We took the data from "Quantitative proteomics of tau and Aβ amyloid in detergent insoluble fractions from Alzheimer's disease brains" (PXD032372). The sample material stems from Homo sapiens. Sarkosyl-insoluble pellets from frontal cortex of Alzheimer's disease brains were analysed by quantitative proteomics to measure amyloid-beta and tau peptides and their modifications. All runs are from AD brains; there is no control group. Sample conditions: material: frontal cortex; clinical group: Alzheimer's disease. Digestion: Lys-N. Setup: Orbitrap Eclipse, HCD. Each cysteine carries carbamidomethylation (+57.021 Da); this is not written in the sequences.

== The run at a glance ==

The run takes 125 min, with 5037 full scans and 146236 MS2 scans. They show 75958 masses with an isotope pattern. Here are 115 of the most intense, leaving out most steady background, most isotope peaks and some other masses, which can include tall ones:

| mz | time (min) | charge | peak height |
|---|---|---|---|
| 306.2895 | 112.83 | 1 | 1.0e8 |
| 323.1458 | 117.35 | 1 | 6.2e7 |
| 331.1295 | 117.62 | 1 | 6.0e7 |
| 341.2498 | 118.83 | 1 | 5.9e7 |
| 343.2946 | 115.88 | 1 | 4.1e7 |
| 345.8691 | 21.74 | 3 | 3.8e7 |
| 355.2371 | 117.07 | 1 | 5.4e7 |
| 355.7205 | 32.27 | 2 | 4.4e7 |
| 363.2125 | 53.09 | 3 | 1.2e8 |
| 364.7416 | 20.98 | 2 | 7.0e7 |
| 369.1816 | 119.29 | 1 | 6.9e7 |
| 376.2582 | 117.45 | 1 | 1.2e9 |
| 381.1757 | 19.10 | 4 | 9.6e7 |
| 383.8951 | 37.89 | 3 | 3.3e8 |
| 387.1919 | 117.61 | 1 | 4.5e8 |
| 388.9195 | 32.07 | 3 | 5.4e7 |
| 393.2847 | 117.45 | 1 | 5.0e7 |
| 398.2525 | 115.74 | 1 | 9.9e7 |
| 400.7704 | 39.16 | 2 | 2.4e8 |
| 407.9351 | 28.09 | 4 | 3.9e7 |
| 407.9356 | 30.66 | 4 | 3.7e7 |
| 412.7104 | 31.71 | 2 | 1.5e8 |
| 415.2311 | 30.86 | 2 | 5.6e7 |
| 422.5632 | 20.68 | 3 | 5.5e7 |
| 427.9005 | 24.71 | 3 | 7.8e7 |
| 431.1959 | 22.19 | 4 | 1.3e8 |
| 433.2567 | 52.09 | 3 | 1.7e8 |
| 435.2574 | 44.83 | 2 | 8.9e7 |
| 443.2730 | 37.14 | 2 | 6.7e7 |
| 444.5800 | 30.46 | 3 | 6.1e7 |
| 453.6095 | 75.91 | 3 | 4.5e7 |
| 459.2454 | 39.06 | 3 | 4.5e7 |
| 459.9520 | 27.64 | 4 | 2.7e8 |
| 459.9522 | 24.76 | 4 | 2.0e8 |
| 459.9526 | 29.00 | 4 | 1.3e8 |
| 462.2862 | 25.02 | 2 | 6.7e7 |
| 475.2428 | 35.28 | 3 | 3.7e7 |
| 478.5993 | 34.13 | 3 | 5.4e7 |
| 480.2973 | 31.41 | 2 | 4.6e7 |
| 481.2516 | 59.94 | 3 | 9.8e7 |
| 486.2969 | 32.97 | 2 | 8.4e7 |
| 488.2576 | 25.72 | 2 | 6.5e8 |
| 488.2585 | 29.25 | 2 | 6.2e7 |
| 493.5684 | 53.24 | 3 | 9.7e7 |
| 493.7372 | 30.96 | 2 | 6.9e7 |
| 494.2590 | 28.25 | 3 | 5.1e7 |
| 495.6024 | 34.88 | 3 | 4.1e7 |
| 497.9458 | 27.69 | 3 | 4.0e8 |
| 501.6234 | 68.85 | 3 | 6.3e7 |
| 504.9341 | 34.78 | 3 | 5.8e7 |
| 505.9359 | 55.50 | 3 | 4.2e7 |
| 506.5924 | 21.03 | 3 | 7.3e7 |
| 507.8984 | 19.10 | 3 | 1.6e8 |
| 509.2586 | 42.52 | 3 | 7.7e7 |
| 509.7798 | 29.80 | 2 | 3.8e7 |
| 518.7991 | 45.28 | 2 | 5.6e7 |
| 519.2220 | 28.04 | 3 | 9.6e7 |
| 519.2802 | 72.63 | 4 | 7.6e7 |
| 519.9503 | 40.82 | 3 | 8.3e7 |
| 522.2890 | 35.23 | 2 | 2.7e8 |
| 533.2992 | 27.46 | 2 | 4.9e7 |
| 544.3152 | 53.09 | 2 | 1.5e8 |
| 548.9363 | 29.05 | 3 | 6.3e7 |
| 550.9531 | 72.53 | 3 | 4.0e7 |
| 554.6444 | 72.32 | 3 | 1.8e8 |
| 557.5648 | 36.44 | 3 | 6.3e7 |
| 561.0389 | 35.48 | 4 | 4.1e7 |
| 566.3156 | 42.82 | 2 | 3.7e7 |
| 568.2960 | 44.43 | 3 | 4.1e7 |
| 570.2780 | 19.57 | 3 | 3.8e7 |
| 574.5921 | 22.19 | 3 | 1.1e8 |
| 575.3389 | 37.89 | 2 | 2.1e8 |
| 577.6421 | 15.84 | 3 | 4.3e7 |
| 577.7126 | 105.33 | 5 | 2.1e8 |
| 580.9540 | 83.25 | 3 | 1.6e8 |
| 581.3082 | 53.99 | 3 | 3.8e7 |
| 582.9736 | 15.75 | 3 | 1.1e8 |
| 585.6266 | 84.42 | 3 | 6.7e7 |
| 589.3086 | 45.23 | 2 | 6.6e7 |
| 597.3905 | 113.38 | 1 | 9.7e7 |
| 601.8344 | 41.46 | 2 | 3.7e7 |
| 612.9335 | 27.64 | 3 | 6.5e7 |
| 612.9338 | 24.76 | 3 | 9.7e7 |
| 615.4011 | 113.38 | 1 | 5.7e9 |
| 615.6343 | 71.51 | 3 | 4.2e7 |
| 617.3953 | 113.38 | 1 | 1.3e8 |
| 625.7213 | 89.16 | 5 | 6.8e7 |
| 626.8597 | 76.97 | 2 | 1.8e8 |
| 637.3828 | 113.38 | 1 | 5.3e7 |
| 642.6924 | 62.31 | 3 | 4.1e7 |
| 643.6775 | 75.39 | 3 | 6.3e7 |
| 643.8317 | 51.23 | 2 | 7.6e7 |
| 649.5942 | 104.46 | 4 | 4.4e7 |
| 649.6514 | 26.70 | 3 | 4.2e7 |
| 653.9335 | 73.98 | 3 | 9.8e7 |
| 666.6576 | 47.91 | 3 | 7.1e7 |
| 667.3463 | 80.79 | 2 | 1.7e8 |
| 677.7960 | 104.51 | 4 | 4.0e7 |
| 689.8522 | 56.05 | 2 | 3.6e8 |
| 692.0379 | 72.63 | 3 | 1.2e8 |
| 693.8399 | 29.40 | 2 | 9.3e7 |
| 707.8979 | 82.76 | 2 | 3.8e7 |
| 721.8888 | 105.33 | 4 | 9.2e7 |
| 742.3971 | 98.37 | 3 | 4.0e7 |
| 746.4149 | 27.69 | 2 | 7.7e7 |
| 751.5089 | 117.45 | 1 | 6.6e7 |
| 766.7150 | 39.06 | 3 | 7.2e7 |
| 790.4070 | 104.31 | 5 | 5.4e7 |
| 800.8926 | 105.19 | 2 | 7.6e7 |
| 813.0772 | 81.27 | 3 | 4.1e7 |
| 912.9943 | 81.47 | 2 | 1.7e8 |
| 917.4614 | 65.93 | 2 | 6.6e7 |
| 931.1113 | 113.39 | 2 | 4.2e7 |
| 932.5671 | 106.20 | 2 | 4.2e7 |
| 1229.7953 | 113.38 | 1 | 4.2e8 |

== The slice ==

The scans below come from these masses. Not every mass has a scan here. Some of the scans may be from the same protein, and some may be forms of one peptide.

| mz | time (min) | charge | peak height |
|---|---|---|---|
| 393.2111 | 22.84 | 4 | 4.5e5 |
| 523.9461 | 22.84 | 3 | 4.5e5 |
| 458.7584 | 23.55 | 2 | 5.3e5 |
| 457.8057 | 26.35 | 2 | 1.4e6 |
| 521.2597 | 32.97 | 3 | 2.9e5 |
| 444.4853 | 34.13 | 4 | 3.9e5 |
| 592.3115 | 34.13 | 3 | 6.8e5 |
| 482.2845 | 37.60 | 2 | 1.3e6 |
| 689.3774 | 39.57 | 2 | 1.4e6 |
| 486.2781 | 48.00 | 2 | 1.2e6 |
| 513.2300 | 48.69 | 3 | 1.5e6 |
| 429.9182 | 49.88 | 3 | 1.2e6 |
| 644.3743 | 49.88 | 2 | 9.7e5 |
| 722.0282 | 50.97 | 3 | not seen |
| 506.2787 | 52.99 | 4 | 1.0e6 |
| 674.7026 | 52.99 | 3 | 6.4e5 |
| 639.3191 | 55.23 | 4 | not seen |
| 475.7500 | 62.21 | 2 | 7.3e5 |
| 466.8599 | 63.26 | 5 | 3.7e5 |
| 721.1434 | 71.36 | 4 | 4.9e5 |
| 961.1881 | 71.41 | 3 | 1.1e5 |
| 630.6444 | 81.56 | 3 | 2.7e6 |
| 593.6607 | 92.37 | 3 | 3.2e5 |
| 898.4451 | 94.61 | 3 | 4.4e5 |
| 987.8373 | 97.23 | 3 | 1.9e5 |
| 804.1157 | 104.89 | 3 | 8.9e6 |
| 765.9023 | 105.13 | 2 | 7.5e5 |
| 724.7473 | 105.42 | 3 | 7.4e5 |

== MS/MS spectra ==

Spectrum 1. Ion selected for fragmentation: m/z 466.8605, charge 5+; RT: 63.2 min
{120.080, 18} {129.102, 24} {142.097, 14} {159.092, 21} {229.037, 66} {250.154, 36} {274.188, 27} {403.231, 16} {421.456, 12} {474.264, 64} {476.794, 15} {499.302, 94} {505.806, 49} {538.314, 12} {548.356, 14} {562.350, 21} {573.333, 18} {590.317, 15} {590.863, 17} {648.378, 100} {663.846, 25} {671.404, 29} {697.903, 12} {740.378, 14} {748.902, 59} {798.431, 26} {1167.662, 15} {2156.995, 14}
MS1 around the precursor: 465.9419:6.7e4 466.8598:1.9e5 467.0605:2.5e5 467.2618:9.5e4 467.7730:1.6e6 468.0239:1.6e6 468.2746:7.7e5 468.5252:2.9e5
First choice: KEDLEGHRTLFIGVHVPLGGR (highly likely)
Protein: Sodium-driven chloride bicarbonate exchanger (SLC4A10, Q6U841)
Interpreted peaks: 120.08 immonium F, 250.15 y5++, 499.30 y5, 590.32 b10++, 663.85 b11++, 740.38 b13-NH3++, 748.90 b13++, 798.43 b14++

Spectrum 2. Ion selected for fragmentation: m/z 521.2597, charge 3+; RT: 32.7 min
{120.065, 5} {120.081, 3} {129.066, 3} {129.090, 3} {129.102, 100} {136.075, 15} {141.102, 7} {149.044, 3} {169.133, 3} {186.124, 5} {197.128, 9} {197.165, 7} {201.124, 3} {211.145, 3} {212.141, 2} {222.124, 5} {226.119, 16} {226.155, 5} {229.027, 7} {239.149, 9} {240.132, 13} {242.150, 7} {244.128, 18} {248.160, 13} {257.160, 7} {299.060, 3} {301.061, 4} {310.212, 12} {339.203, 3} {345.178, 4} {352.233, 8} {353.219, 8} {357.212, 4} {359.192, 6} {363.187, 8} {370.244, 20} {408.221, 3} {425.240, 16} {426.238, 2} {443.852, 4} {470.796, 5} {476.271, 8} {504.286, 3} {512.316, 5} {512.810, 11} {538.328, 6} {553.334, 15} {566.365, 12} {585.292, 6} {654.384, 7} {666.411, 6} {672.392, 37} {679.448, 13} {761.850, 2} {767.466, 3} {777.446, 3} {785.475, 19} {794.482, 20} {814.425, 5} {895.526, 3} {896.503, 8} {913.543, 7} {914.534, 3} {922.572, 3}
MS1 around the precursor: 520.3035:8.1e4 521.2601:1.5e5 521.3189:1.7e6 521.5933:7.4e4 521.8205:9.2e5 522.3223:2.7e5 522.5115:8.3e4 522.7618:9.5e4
First choice: KHNLASYYPEPKD (about even); or QKLEERLTDTEAE (less likely)
More than one sequence is compatible with the scan.
Protein: NADP-dependent malic enzyme, mitochondrial (ME3, Q16798), if the peptide is right
Interpreted peaks for the leading candidate: 136.08 immonium Y, 244.13 y2-H2O, 359.19 y3, 585.29 y5, 814.43 b7
Likely also present: KQLPVLDKT (2+), giving 120.07 y1, 248.16 y2, 257.16 b2, 363.19 y3, 370.24 b3, 476.27 y4, 566.37 b5, 672.39 y6, 679.45 b6, 785.48 y7, 794.48 b7, 922.57 b8

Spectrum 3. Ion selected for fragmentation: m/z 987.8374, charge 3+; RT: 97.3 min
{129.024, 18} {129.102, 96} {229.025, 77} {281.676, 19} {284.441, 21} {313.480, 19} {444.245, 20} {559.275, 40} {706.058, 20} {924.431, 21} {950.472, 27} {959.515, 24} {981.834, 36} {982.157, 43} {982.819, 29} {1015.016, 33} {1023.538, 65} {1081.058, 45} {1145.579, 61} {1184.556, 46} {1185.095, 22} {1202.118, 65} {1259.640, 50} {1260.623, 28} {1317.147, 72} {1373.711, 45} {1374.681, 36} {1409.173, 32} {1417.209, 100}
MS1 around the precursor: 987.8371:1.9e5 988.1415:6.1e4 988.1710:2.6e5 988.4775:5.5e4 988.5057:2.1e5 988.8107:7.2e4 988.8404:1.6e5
First choice: KSIDDLEDQLYQQLEQNRRLTNEL (highly likely)
Protein: Isoform 5 of Tropomyosin alpha-1 chain (TPM1, P09493-5)
Interpreted peaks: 444.25 b4, 559.28 b5, 959.52 y15++, 981.83 prec-H2O+++, 982.16 prec-NH3+++, 1023.54 y16++, 1081.06 y17++, 1145.58 y18++, 1202.12 y19++, 1259.64 y20++, 1317.15 y21++, 1417.21 y23++

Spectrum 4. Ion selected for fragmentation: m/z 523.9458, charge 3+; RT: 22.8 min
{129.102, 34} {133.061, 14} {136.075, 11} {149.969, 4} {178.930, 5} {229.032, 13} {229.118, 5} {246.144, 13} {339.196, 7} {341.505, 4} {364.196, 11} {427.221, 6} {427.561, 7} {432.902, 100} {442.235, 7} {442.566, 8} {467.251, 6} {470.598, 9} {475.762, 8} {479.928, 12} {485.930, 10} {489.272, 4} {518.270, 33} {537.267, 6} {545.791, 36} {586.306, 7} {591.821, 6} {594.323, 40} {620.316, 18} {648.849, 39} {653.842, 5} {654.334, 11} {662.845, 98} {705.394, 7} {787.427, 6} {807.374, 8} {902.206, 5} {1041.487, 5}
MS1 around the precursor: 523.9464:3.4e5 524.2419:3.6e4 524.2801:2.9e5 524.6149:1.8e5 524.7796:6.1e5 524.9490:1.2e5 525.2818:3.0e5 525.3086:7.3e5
First choice: KRGYDVTRNPHLN (highly likely)
Protein: NADP-dependent malic enzyme, mitochondrial (ME3, Q16798)
Interpreted peaks: 133.06 y1, 136.08 immonium Y, 229.12 y2-NH3, 246.14 y2, 467.25 y8-NH3++, 475.76 y8++, 518.27 prec-NH3+++, 545.79 b9++, 594.32 b10++, 620.32 b5, 653.84 b11-H2O++, 654.33 b11-NH3++, 662.85 b11++

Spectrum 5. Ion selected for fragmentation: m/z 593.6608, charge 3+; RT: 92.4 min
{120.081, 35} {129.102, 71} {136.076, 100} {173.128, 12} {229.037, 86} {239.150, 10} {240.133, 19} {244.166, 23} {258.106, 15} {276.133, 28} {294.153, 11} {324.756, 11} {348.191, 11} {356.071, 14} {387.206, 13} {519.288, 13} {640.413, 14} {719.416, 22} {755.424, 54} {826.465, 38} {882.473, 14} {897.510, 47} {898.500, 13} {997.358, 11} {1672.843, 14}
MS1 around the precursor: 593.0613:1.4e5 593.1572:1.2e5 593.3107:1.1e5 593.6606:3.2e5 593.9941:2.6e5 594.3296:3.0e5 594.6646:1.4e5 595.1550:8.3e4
First choice: KVDIIADAAYSIFQKP (highly likely)
Protein: Hydroxysteroid dehydrogenase-like protein 2 (HSDL2, Q6YN16)
Interpreted peaks: 120.08 immonium F, 136.08 immonium Y, 244.17 y2, 276.13 int FQ, 348.19 int SIF, 519.29 y4, 640.41 b6, 719.42 y6, 755.42 b7, 826.47 b8, 882.47 y7, 897.51 b9

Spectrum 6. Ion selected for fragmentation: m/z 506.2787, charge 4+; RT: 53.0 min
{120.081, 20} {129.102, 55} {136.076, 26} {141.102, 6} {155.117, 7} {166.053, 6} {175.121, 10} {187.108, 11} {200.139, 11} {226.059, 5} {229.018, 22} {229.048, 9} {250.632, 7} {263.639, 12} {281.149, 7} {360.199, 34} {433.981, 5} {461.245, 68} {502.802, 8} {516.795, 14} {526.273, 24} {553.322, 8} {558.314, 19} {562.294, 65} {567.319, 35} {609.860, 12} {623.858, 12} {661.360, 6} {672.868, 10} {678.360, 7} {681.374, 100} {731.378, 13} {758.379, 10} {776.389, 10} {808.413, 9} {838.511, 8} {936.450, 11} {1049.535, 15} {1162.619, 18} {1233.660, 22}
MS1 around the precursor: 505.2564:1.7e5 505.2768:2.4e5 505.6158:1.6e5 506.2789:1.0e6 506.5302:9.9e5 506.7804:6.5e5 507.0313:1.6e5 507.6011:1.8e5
First choice: KALLERTGYTLDVTTGQR (almost certain)
Protein: Heterogeneous nuclear ribonucleoprotein R (HNRNPR, O43390) (or a close relative)
Interpreted peaks: 136.08 immonium Y, 175.12 y1, 200.14 b2, 360.20 y3, 461.25 y4, 516.80 b9++, 558.31 b10-H2O++, 562.29 y5, 567.32 b10++, 623.86 b11++, 661.36 y6, 672.87 b12-NH3++, 681.37 b12++, 758.38 y7-H2O, 776.39 y7

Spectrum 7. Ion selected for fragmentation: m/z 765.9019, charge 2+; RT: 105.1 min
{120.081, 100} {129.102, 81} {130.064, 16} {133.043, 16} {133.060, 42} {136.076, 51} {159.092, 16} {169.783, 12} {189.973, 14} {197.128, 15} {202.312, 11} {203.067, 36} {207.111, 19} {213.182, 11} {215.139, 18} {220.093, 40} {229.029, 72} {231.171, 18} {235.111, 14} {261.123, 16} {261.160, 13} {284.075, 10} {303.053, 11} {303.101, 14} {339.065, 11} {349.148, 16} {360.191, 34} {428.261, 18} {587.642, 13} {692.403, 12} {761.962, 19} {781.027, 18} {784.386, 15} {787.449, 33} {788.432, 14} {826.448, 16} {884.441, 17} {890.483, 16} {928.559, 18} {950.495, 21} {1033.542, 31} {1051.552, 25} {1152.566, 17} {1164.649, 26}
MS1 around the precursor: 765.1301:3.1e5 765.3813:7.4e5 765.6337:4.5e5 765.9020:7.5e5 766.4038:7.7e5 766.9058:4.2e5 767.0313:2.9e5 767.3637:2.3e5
First choice: KIWPYVYTLFSN (almost certain)
Protein: Adenylate kinase 4, mitochondrial (AK4, P27144)
Interpreted peaks: 120.08 immonium F, 133.06 y1, 136.08 immonium Y, 159.09 immonium W, 197.13 int TL-H2O, 203.07 y2-NH3, 215.14 int TL, 220.09 y2, 261.12 int PY, 261.16 int LF, 349.15 y3-H2O, 360.19 int PYV, 428.26 b3, 787.45 b6, 950.50 b7, 1033.54 b8-H2O, 1051.55 b8, 1164.65 b9

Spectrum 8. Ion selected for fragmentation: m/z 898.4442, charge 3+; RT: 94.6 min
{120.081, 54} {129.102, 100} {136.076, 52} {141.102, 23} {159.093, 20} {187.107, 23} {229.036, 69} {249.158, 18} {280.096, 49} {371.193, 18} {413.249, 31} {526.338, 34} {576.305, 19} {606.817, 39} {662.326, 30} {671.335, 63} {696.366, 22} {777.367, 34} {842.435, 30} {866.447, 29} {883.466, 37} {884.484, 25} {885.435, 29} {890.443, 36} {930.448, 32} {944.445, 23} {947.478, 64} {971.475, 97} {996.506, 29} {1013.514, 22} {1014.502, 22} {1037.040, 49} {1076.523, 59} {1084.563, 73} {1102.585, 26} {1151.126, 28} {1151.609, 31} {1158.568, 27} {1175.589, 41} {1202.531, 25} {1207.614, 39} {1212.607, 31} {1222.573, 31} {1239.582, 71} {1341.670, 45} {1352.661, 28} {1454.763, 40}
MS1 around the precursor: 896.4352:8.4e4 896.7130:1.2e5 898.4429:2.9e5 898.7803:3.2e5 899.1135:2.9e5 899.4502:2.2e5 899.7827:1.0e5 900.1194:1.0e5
First choice: KGQVLNSDELQELYEGLRLNNM[Oxidation]N (almost certain)
Protein: Pyridoxal kinase (PDXK, O00764)
Interpreted peaks: 136.08 immonium Y, 280.10 y2, 371.19 int ELQ, 413.25 b4, 526.34 b5, 606.82 b11++, 662.33 b12-H2O++, 671.34 b12++, 777.37 y6, 842.44 b8, 890.44 y7, 930.45 y8-NH3, 947.48 y8, 971.48 b9, 1037.04 b18++, 1076.52 y9, 1084.56 b10, 1207.61 b21++, 1212.61 b11, 1222.57 y10-NH3, 1239.58 y10, 1341.67 b12, 1352.66 y11, 1454.76 b13

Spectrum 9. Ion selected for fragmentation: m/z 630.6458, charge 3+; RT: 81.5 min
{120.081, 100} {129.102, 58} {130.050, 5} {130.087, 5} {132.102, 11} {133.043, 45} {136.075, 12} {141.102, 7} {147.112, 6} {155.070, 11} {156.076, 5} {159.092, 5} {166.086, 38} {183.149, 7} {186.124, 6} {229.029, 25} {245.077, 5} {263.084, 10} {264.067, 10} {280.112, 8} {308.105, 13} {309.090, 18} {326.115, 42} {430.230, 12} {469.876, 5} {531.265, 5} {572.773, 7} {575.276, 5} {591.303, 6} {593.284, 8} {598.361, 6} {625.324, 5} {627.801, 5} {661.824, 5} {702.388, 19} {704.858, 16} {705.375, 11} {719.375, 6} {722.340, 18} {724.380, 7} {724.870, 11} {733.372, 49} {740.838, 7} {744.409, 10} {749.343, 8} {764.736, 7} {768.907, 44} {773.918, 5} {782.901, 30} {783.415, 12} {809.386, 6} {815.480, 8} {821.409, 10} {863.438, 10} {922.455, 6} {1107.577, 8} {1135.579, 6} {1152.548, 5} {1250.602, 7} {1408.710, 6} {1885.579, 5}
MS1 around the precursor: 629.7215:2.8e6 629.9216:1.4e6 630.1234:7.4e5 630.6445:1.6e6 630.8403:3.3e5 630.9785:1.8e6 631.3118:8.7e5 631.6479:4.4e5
First choice: KSVDYEVFGRVQGVCF (almost certain)
Protein: Acylphosphatase-2 (ACYP2, P14621)
Interpreted peaks: 120.08 immonium F, 133.04 immonium C(cam), 136.08 immonium Y, 166.09 y1, 308.11 y2-H2O, 326.12 y2, 430.23 b4, 575.28 b5-H2O, 591.30 b10++, 593.28 b5, 704.86 b12++, 722.34 b6, 724.38 b13-H2O++, 724.87 b13-NH3++, 733.37 b13++, 773.92 b14-H2O++, 782.90 b14++, 821.41 b7, 922.46 y8, 1408.71 b12

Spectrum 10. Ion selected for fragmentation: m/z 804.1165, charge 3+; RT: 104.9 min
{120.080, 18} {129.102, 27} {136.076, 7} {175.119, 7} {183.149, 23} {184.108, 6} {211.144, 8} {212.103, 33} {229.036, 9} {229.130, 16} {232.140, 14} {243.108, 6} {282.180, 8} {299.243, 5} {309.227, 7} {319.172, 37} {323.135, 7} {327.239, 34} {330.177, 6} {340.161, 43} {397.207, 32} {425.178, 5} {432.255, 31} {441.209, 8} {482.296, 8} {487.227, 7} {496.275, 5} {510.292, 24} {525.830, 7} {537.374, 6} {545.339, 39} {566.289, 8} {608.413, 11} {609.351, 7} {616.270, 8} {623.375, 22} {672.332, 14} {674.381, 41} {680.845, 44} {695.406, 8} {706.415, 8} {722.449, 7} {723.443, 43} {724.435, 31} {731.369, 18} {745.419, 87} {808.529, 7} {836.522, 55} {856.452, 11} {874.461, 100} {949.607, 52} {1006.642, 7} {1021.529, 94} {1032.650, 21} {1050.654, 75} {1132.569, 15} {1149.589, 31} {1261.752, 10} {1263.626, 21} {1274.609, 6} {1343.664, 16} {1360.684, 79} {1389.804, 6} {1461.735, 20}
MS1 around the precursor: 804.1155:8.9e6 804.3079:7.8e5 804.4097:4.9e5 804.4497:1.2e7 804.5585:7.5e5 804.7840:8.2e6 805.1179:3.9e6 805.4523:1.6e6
First choice: KVVPLADIITPNQFEAELLSGR (almost certain)
Protein: Pyridoxal kinase (PDXK, O00764)
Interpreted peaks: 120.08 immonium F, 175.12 y1, 184.11 int PN-CO, 211.14 b2-NH3, 212.10 int PN, 232.14 y2, 243.11 int NQ, 282.18 int PLA, 299.24 a3, 309.23 b3-H2O, 319.17 y3, 327.24 b3, 340.16 int PNQ, 397.21 int PLAD, 432.26 y4, 441.21 int TPNQ, 487.23 int PNQF, 510.29 int PLADI, 525.83 b10++, 537.37 b5, 545.34 y5, 566.29 y10-H2O++, 608.41 b6, 616.27 int PNQFE, 623.38 int PLADII, 672.33 y12-NH3++, 674.38 y6, 680.85 y12++, 695.41 b13++, 706.42 b7-NH3, 723.44 b7, 731.37 y13++, 745.42 y7, 808.53 a8, 836.52 b8, 856.45 y8-H2O, 874.46 y8, 949.61 b9, 1021.53 y9, 1032.65 b10-H2O, 1050.65 b10, 1132.57 y10-NH3, 1149.59 y10, 1261.75 b12, 1263.63 y11, 1343.66 y12-NH3, 1360.68 y12, 1389.80 b13, 1461.74 y13

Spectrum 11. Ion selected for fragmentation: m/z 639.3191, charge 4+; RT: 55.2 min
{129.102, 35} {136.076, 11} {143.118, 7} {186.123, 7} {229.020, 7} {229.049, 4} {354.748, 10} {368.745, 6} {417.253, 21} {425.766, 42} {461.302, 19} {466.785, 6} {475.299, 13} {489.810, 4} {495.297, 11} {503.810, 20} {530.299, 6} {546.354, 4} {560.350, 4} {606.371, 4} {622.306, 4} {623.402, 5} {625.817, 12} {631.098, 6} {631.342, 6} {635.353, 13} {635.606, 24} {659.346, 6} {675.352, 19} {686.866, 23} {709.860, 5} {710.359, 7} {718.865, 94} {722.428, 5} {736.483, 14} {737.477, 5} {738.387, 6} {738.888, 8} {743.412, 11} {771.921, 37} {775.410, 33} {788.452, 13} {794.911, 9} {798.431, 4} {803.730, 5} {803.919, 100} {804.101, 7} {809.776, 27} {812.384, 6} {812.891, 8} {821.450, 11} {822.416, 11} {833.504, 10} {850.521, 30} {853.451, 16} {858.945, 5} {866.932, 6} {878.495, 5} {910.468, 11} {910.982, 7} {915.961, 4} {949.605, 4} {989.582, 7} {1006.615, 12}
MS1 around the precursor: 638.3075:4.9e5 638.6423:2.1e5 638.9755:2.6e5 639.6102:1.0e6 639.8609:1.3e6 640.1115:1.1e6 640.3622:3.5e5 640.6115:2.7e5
First choice: KFGIEKEVRVCEPCYEQLNR (highly likely)
Protein: Hepatocyte growth factor-regulated tyrosine kinase substrate (HGS, O14964)
Interpreted peaks: 136.08 immonium Y, 530.30 y4, 659.35 y5, 738.39 b12++, 738.89 b12++ 13C, 812.38 y12++, 812.89 y12++ 13C, 822.42 y6, 866.93 b14++
Likely also present: KGIRPAINVGLSVSRVGSAAQTRAM[Oxidation] (4+), giving 186.12 b2, 623.40 b6, 736.48 b7, 850.52 b8, 1006.62 b10

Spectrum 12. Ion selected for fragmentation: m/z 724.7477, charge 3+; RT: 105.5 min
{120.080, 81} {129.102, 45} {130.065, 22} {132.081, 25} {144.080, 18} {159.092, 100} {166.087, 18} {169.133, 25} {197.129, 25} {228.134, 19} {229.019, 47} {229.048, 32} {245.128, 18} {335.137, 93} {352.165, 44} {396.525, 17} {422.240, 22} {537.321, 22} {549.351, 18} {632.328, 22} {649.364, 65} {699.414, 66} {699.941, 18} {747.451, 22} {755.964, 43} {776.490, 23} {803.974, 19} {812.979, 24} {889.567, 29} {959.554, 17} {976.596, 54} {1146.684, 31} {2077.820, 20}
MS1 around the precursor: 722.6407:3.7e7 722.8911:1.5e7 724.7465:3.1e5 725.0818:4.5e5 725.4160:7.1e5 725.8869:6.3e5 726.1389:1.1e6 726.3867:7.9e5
First choice: KVAHILNISPPLNLNPVWF (almost certain)
Protein: Hydroxysteroid dehydrogenase-like protein 2 (HSDL2, Q6YN16)
Interpreted peaks: 120.08 immonium F, 159.09 immonium W, 166.09 y1, 169.13 int PV-CO, 197.13 int PV, 228.13 int LN, 352.17 y2, 422.24 int PPLN, 537.32 b10++, 549.35 b5, 649.36 int PPLNLN, 699.41 b13++, 747.45 b14-NH3++, 755.96 b14++, 776.49 b7, 803.97 b15-H2O++, 812.98 b15++, 889.57 b8, 959.55 b9-NH3, 976.60 b9

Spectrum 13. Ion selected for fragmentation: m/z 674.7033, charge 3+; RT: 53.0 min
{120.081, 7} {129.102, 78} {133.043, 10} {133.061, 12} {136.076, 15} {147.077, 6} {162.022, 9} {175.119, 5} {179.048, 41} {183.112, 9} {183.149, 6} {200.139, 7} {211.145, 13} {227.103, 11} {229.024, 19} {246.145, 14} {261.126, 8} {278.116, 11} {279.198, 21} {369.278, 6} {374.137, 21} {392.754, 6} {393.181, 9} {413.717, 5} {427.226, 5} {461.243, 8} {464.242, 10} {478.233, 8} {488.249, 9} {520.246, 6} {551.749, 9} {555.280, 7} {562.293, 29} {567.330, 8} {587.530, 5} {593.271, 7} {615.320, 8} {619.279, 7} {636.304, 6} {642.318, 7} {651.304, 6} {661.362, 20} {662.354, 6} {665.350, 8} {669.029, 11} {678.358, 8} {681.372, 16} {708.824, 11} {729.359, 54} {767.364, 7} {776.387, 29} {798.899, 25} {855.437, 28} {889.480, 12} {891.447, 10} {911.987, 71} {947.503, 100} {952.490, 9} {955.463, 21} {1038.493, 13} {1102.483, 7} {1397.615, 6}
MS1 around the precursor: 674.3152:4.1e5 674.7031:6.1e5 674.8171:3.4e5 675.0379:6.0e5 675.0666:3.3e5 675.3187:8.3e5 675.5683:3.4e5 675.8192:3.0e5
Same neutral mass as scan 6, at another charge and at about the same time. The peaks in common include scan 6's b2, b12++, y1, y4, y5, y6 and y7.
First choice: KALLERTGYTLDVTTGQR (almost certain)
Protein: Heterogeneous nuclear ribonucleoprotein R (HNRNPR, O43390) (or a close relative)
Interpreted peaks: 136.08 immonium Y, 175.12 y1, 183.11 b2-NH3, 200.14 b2, 461.24 y4, 562.29 y5, 661.36 y6, 669.03 prec-NH3+++, 681.37 b12++, 776.39 y7, 798.90 y14++, 855.44 y15++, 889.48 y8, 911.99 y16++, 947.50 y17++

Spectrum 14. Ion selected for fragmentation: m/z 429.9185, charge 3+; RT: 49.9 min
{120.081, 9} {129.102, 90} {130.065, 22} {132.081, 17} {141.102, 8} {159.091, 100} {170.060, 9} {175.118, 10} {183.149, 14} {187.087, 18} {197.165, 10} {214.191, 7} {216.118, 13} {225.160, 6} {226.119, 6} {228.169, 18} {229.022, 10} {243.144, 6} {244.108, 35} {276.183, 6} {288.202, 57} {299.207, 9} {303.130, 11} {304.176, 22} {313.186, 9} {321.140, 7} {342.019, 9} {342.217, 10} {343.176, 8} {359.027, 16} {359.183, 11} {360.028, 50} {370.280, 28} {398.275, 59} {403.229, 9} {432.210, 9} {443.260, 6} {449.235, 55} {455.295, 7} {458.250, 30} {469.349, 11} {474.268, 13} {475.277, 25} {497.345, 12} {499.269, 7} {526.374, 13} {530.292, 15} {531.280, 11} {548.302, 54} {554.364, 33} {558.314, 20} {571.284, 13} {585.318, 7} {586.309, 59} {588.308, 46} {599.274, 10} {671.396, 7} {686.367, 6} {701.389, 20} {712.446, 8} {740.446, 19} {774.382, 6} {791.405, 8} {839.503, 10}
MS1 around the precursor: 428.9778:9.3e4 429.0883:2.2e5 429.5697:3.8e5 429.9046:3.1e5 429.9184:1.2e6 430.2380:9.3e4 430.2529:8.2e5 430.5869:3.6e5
First choice: KIGVVGWVKNTS (almost certain)
Protein: Acylphosphatase-2 (ACYP2, P14621)
Interpreted peaks: 141.10 b3-H2O++, 159.09 immonium W, 214.19 a2, 216.12 y4-H2O++, 225.16 b2-NH3, 299.21 b3, 303.13 y3-H2O, 313.19 int GVVG, 321.14 y3, 343.18 int VGW, 359.18 y6-NH3++, 370.28 a4, 398.28 b4, 432.21 y4-NH3, 443.26 int VKNT, 449.24 y4, 469.35 a5, 497.35 b5, 526.37 a6, 530.29 y5-H2O, 531.28 y5-NH3, 548.30 y5, 554.36 b6, 712.45 a7, 740.45 b7, 774.38 y7-NH3, 791.41 y7, 839.50 b8

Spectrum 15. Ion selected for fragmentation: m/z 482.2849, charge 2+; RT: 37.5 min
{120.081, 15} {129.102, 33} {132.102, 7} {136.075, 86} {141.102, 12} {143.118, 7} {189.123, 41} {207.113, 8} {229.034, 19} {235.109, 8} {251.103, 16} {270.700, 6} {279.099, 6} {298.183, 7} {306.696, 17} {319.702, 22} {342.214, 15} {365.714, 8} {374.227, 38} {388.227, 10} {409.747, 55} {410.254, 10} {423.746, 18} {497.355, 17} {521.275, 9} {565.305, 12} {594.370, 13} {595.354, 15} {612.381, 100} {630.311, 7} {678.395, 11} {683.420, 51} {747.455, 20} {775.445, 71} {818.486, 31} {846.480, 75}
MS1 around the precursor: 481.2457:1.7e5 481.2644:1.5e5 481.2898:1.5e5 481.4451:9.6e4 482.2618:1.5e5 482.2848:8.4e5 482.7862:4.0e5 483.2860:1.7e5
First choice: KRVIDYAV (highly likely)
Protein: Electron transfer flavoprotein subunit beta (ETFB, P38117)
Interpreted peaks: 136.08 immonium Y, 189.12 y2, 207.11 int YA-CO, 235.11 int YA, 251.10 int DY-CO, 279.10 int DY, 298.18 b5-NH3++, 306.70 b5++, 388.23 b6++, 423.75 b7++, 497.36 b4, 594.37 b5-H2O, 595.35 b5-NH3, 612.38 b5, 747.46 a6, 775.45 b6, 818.49 a7, 846.48 b7

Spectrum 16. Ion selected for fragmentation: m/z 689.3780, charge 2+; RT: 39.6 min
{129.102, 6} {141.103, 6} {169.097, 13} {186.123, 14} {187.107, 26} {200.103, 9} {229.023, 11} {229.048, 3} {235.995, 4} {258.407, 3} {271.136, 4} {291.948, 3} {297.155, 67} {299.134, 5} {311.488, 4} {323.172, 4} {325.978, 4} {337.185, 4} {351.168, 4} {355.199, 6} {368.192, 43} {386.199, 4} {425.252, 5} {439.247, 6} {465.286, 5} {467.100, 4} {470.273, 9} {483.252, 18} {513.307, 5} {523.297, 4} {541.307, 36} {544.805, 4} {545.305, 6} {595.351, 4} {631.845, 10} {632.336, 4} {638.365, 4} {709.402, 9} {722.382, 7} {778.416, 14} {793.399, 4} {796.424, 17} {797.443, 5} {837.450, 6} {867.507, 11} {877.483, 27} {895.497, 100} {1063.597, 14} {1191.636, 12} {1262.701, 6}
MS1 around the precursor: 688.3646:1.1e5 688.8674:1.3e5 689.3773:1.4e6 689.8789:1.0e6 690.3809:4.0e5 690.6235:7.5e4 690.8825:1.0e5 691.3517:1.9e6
First choice: KAQAAAPASVPAQAP (almost certain)
Protein: Large ribosomal subunit protein eL29 (RPL29, P47914)
Interpreted peaks: 169.10 y2-H2O, 187.11 y2, 200.10 int AQ, 297.16 y3-H2O, 355.20 b8++, 368.19 y4-H2O, 386.20 y4, 439.25 b10-H2O++, 470.27 b5, 483.25 y5, 523.30 b6-H2O, 541.31 b6, 631.85 b14++, 638.37 b7, 709.40 b8, 722.38 y8-H2O, 778.42 b9-H2O, 796.42 b9, 837.45 y9, 867.51 a10, 877.48 b10-H2O, 895.50 b10, 1063.60 b12, 1191.64 b13, 1262.70 b14

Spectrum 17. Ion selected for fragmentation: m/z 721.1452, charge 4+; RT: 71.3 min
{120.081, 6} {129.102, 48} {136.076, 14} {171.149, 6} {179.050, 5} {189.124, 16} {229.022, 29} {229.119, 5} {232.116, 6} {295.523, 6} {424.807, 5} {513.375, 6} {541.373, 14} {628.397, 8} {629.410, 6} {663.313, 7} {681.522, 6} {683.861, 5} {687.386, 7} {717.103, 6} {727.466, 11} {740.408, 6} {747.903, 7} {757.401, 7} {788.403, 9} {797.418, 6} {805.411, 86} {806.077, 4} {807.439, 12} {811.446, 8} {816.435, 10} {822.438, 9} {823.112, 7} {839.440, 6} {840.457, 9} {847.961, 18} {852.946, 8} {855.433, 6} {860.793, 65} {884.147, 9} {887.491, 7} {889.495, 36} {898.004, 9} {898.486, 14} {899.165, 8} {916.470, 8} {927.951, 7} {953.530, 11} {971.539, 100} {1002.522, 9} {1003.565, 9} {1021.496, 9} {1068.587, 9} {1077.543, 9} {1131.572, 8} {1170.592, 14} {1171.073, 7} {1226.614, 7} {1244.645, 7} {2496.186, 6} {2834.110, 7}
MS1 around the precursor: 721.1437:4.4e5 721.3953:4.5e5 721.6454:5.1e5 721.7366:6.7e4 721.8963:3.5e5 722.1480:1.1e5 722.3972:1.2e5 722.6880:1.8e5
First choice: KLSVISVEDPPQRTAGVKVETTEDLVA (highly likely)
Protein: Electron transfer flavoprotein subunit beta (ETFB, P38117)
Interpreted peaks: 189.12 y2, 513.38 a5, 541.37 b5, 628.40 b6, 727.47 b7, 811.45 b15++, 822.44 b23+++, 860.79 b24+++, 889.50 b17++, 898.49 b25+++, 953.53 b18++, 971.54 b9, 1068.59 b10

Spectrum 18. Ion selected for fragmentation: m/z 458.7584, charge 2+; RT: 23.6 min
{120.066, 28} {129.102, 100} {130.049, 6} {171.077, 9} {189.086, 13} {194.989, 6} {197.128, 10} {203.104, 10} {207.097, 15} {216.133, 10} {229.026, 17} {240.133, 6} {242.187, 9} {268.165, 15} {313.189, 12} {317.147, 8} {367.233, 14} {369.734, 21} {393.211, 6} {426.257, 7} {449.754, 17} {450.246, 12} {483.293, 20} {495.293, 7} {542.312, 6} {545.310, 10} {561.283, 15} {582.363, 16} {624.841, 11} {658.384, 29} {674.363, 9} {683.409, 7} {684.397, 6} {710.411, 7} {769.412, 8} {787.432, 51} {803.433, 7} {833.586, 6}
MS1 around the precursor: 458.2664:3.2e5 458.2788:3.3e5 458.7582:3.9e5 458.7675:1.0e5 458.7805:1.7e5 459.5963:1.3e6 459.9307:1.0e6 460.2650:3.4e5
First choice: KSPVAVQST (almost certain)
Protein: Delta(3,5)-Delta(2,4)-dienoyl-CoA isomerase, mitochondrial (ECH1, Q13011)
Interpreted peaks: 120.07 y1, 189.09 y2-H2O, 207.10 y2, 216.13 b2, 268.17 int PVA, 313.19 b3, 317.15 y3-H2O, 367.23 int PVAV, 449.75 prec-H2O++, 450.25 prec-NH3++, 483.29 b5, 495.29 int PVAVQ, 582.36 b6, 710.41 b7

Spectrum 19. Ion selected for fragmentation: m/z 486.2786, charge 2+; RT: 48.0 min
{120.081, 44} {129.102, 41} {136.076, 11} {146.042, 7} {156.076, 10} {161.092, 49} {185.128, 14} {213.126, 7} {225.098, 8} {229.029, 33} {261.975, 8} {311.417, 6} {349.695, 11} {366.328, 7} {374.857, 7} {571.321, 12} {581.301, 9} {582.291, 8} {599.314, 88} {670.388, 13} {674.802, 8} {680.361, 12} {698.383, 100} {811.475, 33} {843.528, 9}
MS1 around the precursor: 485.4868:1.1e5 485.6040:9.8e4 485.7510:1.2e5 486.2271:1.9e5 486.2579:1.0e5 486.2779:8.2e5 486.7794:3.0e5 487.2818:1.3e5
First choice: KDGANIVIAA (highly likely)
Protein: Hydroxysteroid dehydrogenase-like protein 2 (HSDL2, Q6YN16)
Interpreted peaks: 161.09 y2, 185.13 int IA, 349.70 b7++, 571.32 a6, 581.30 b6-H2O, 582.29 b6-NH3, 599.31 b6, 670.39 a7, 698.38 b7

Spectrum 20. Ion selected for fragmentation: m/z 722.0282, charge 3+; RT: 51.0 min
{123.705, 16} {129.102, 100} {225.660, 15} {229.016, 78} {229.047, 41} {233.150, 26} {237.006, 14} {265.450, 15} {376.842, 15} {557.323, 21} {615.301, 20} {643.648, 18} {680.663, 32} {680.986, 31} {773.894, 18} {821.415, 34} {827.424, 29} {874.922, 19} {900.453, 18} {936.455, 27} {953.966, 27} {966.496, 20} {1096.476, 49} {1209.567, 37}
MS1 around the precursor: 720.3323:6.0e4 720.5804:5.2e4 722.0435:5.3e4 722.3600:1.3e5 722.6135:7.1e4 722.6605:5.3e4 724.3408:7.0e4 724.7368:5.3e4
First choice: KEAAQEAVKLCDSYEIRPG (highly likely)
Protein: Heterogeneous nuclear ribonucleoprotein R (HNRNPR, O43390)
Interpreted peaks: 821.42 y7, 827.42 b8, 936.46 y8, 953.97 y17++, 1096.48 y9, 1209.57 y10

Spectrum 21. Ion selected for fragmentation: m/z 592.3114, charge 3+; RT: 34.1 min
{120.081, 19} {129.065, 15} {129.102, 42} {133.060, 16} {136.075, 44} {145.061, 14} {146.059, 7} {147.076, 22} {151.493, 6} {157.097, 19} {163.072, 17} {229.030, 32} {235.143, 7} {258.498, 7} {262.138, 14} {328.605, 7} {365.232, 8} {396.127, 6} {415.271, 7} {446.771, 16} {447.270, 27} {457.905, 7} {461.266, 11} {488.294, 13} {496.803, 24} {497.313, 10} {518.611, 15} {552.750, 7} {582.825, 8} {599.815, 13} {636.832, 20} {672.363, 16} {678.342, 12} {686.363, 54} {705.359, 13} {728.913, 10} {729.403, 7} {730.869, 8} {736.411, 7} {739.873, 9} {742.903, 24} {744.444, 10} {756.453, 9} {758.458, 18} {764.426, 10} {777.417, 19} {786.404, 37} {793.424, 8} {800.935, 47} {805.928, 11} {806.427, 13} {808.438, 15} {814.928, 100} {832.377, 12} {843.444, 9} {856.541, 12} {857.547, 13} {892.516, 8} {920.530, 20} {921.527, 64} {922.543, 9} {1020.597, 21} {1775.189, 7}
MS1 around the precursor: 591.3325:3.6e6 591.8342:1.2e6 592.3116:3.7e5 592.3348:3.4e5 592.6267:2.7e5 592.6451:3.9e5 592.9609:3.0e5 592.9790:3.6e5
First choice: KISRDADCRAVVISGAG (highly likely)
Protein: Delta(3,5)-Delta(2,4)-dienoyl-CoA isomerase, mitochondrial (ECH1, Q13011)
Interpreted peaks: 129.07 y2-H2O, 147.08 y2, 636.83 b11++, 686.36 b12++, 742.90 b13++, 777.42 b14-H2O++, 786.40 b7, 805.93 b15-H2O++, 806.43 b15-NH3++, 814.93 b15++

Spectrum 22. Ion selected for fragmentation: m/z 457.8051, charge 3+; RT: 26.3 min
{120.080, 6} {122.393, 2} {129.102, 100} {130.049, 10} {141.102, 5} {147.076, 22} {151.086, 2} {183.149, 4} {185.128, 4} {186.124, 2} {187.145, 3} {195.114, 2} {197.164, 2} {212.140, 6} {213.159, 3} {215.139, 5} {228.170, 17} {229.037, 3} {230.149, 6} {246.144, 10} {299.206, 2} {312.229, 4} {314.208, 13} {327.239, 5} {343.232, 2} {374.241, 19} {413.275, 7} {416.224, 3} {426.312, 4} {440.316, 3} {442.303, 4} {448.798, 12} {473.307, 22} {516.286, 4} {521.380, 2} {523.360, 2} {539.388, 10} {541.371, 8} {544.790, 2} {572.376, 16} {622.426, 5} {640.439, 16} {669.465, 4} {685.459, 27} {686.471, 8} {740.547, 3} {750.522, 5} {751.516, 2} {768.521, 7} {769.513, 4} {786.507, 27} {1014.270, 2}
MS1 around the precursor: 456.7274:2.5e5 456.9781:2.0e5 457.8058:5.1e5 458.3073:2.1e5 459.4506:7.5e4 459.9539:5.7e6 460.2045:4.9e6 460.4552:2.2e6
First choice: unassigned

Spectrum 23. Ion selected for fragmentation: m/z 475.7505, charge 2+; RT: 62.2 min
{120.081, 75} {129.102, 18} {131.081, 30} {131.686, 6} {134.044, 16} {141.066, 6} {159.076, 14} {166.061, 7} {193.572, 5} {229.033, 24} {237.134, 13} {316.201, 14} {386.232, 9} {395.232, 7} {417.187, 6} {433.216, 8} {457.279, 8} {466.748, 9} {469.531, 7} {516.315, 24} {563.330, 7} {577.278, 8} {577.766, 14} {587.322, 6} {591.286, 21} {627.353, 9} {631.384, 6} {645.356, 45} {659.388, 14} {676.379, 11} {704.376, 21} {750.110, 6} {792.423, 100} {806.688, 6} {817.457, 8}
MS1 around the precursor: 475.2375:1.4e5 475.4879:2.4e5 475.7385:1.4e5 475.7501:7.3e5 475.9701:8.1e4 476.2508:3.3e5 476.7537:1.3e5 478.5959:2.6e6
First choice: GTFERLLD (almost certain)
Protein: Hepatocyte growth factor-regulated tyrosine kinase substrate (HGS, O14964)
Interpreted peaks: 120.08 immonium F, 131.08 a2, 134.04 y1, 141.07 b2-H2O, 159.08 b2, 433.22 int FER, 466.75 prec-H2O++, 516.32 y4, 591.29 b5, 627.35 y5-H2O, 645.36 y5, 676.38 a6, 704.38 b6, 792.42 y6, 817.46 b7

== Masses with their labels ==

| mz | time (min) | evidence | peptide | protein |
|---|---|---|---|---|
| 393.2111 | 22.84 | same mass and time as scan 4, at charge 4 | KRGYDVTRNPHLN | ME3 |
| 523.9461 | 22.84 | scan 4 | KRGYDVTRNPHLN | ME3 |
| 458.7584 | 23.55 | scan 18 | KSPVAVQST | ECH1 |
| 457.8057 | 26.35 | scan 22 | unknown | - |
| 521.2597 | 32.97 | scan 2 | KHNLASYYPEPKD (only a guess) | ME3, if the peptide is right |
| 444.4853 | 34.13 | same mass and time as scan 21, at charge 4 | KISRDADCRAVVISGAG | ECH1 |
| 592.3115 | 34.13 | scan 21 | KISRDADCRAVVISGAG | ECH1 |
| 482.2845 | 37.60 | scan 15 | KRVIDYAV | ETFB |
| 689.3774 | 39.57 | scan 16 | KAQAAAPASVPAQAP | RPL29 |
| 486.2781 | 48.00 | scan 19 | KDGANIVIAA | HSDL2 |
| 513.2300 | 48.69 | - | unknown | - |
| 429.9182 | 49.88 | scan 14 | KIGVVGWVKNTS | ACYP2 |
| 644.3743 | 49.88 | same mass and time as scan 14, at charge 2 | KIGVVGWVKNTS | ACYP2 |
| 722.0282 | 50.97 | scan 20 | KEAAQEAVKLCDSYEIRPG | HNRNPR |
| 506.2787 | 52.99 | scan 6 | KALLERTGYTLDVTTGQR | HNRNPR (or a close relative) |
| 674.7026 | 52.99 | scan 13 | KALLERTGYTLDVTTGQR | HNRNPR (or a close relative) |
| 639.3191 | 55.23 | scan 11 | KFGIEKEVRVCEPCYEQLNR | HGS |
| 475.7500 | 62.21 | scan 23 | GTFERLLD | HGS |
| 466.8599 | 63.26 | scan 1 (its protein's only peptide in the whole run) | KEDLEGHRTLFIGVHVPLGGR | SLC4A10 (rests on one peptide) |
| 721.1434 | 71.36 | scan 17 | KLSVISVEDPPQRTAGVKVETTEDLVA | ETFB |
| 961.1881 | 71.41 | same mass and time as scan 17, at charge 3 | KLSVISVEDPPQRTAGVKVETTEDLVA | ETFB |
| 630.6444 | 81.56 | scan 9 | KSVDYEVFGRVQGVCF | ACYP2 |
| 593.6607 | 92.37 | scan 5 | KVDIIADAAYSIFQKP | HSDL2 |
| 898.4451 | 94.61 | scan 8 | KGQVLNSDELQELYEGLRLNNM[Oxidation]N | PDXK |
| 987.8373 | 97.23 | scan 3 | KSIDDLEDQLYQQLEQNRRLTNEL | TPM1 |
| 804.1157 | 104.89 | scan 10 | KVVPLADIITPNQFEAELLSGR | PDXK |
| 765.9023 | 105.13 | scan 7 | KIWPYVYTLFSN | AK4 |
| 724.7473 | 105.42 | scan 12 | KVAHILNISPPLNLNPVWF | HSDL2 |

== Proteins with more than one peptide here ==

- Scans 5, 12 and 19: 3 peptides of Hydroxysteroid dehydrogenase-like protein 2 (HSDL2, Q6YN16). These scans cover residues 32-41, 144-162 and 220-235 of its 418 residues.
- Scans 6, 13 and 20: 2 peptides of Heterogeneous nuclear ribonucleoprotein R (HNRNPR, O43390). These scans cover residues 128-145 and 216-234 of its 633 residues. 1 of the peptides could also come from a close relative.
- Scans 8 and 10: 2 peptides of Pyridoxal kinase (PDXK, O00764). These scans cover residues 53-75 and 139-160 of its 312 residues.
- Scans 9 and 14: 2 peptides of Acylphosphatase-2 (ACYP2, P14621). These scans cover residues 8-23 and 33-44 of its 99 residues.
- Scans 11 and 23: 2 peptides of Hepatocyte growth factor-regulated tyrosine kinase substrate (HGS, O14964). These scans cover residues 6-13 and 202-221 of its 777 residues.
- Scans 15 and 17: 2 peptides of Electron transfer flavoprotein subunit beta (ETFB, P38117). These scans cover residues 11-18 and 221-247 of its 255 residues.
- Scans 18 and 21: 2 peptides of Delta(3,5)-Delta(2,4)-dienoyl-CoA isomerase, mitochondrial (ECH1, Q13011). These scans cover residues 95-111 and 267-275 of its 328 residues.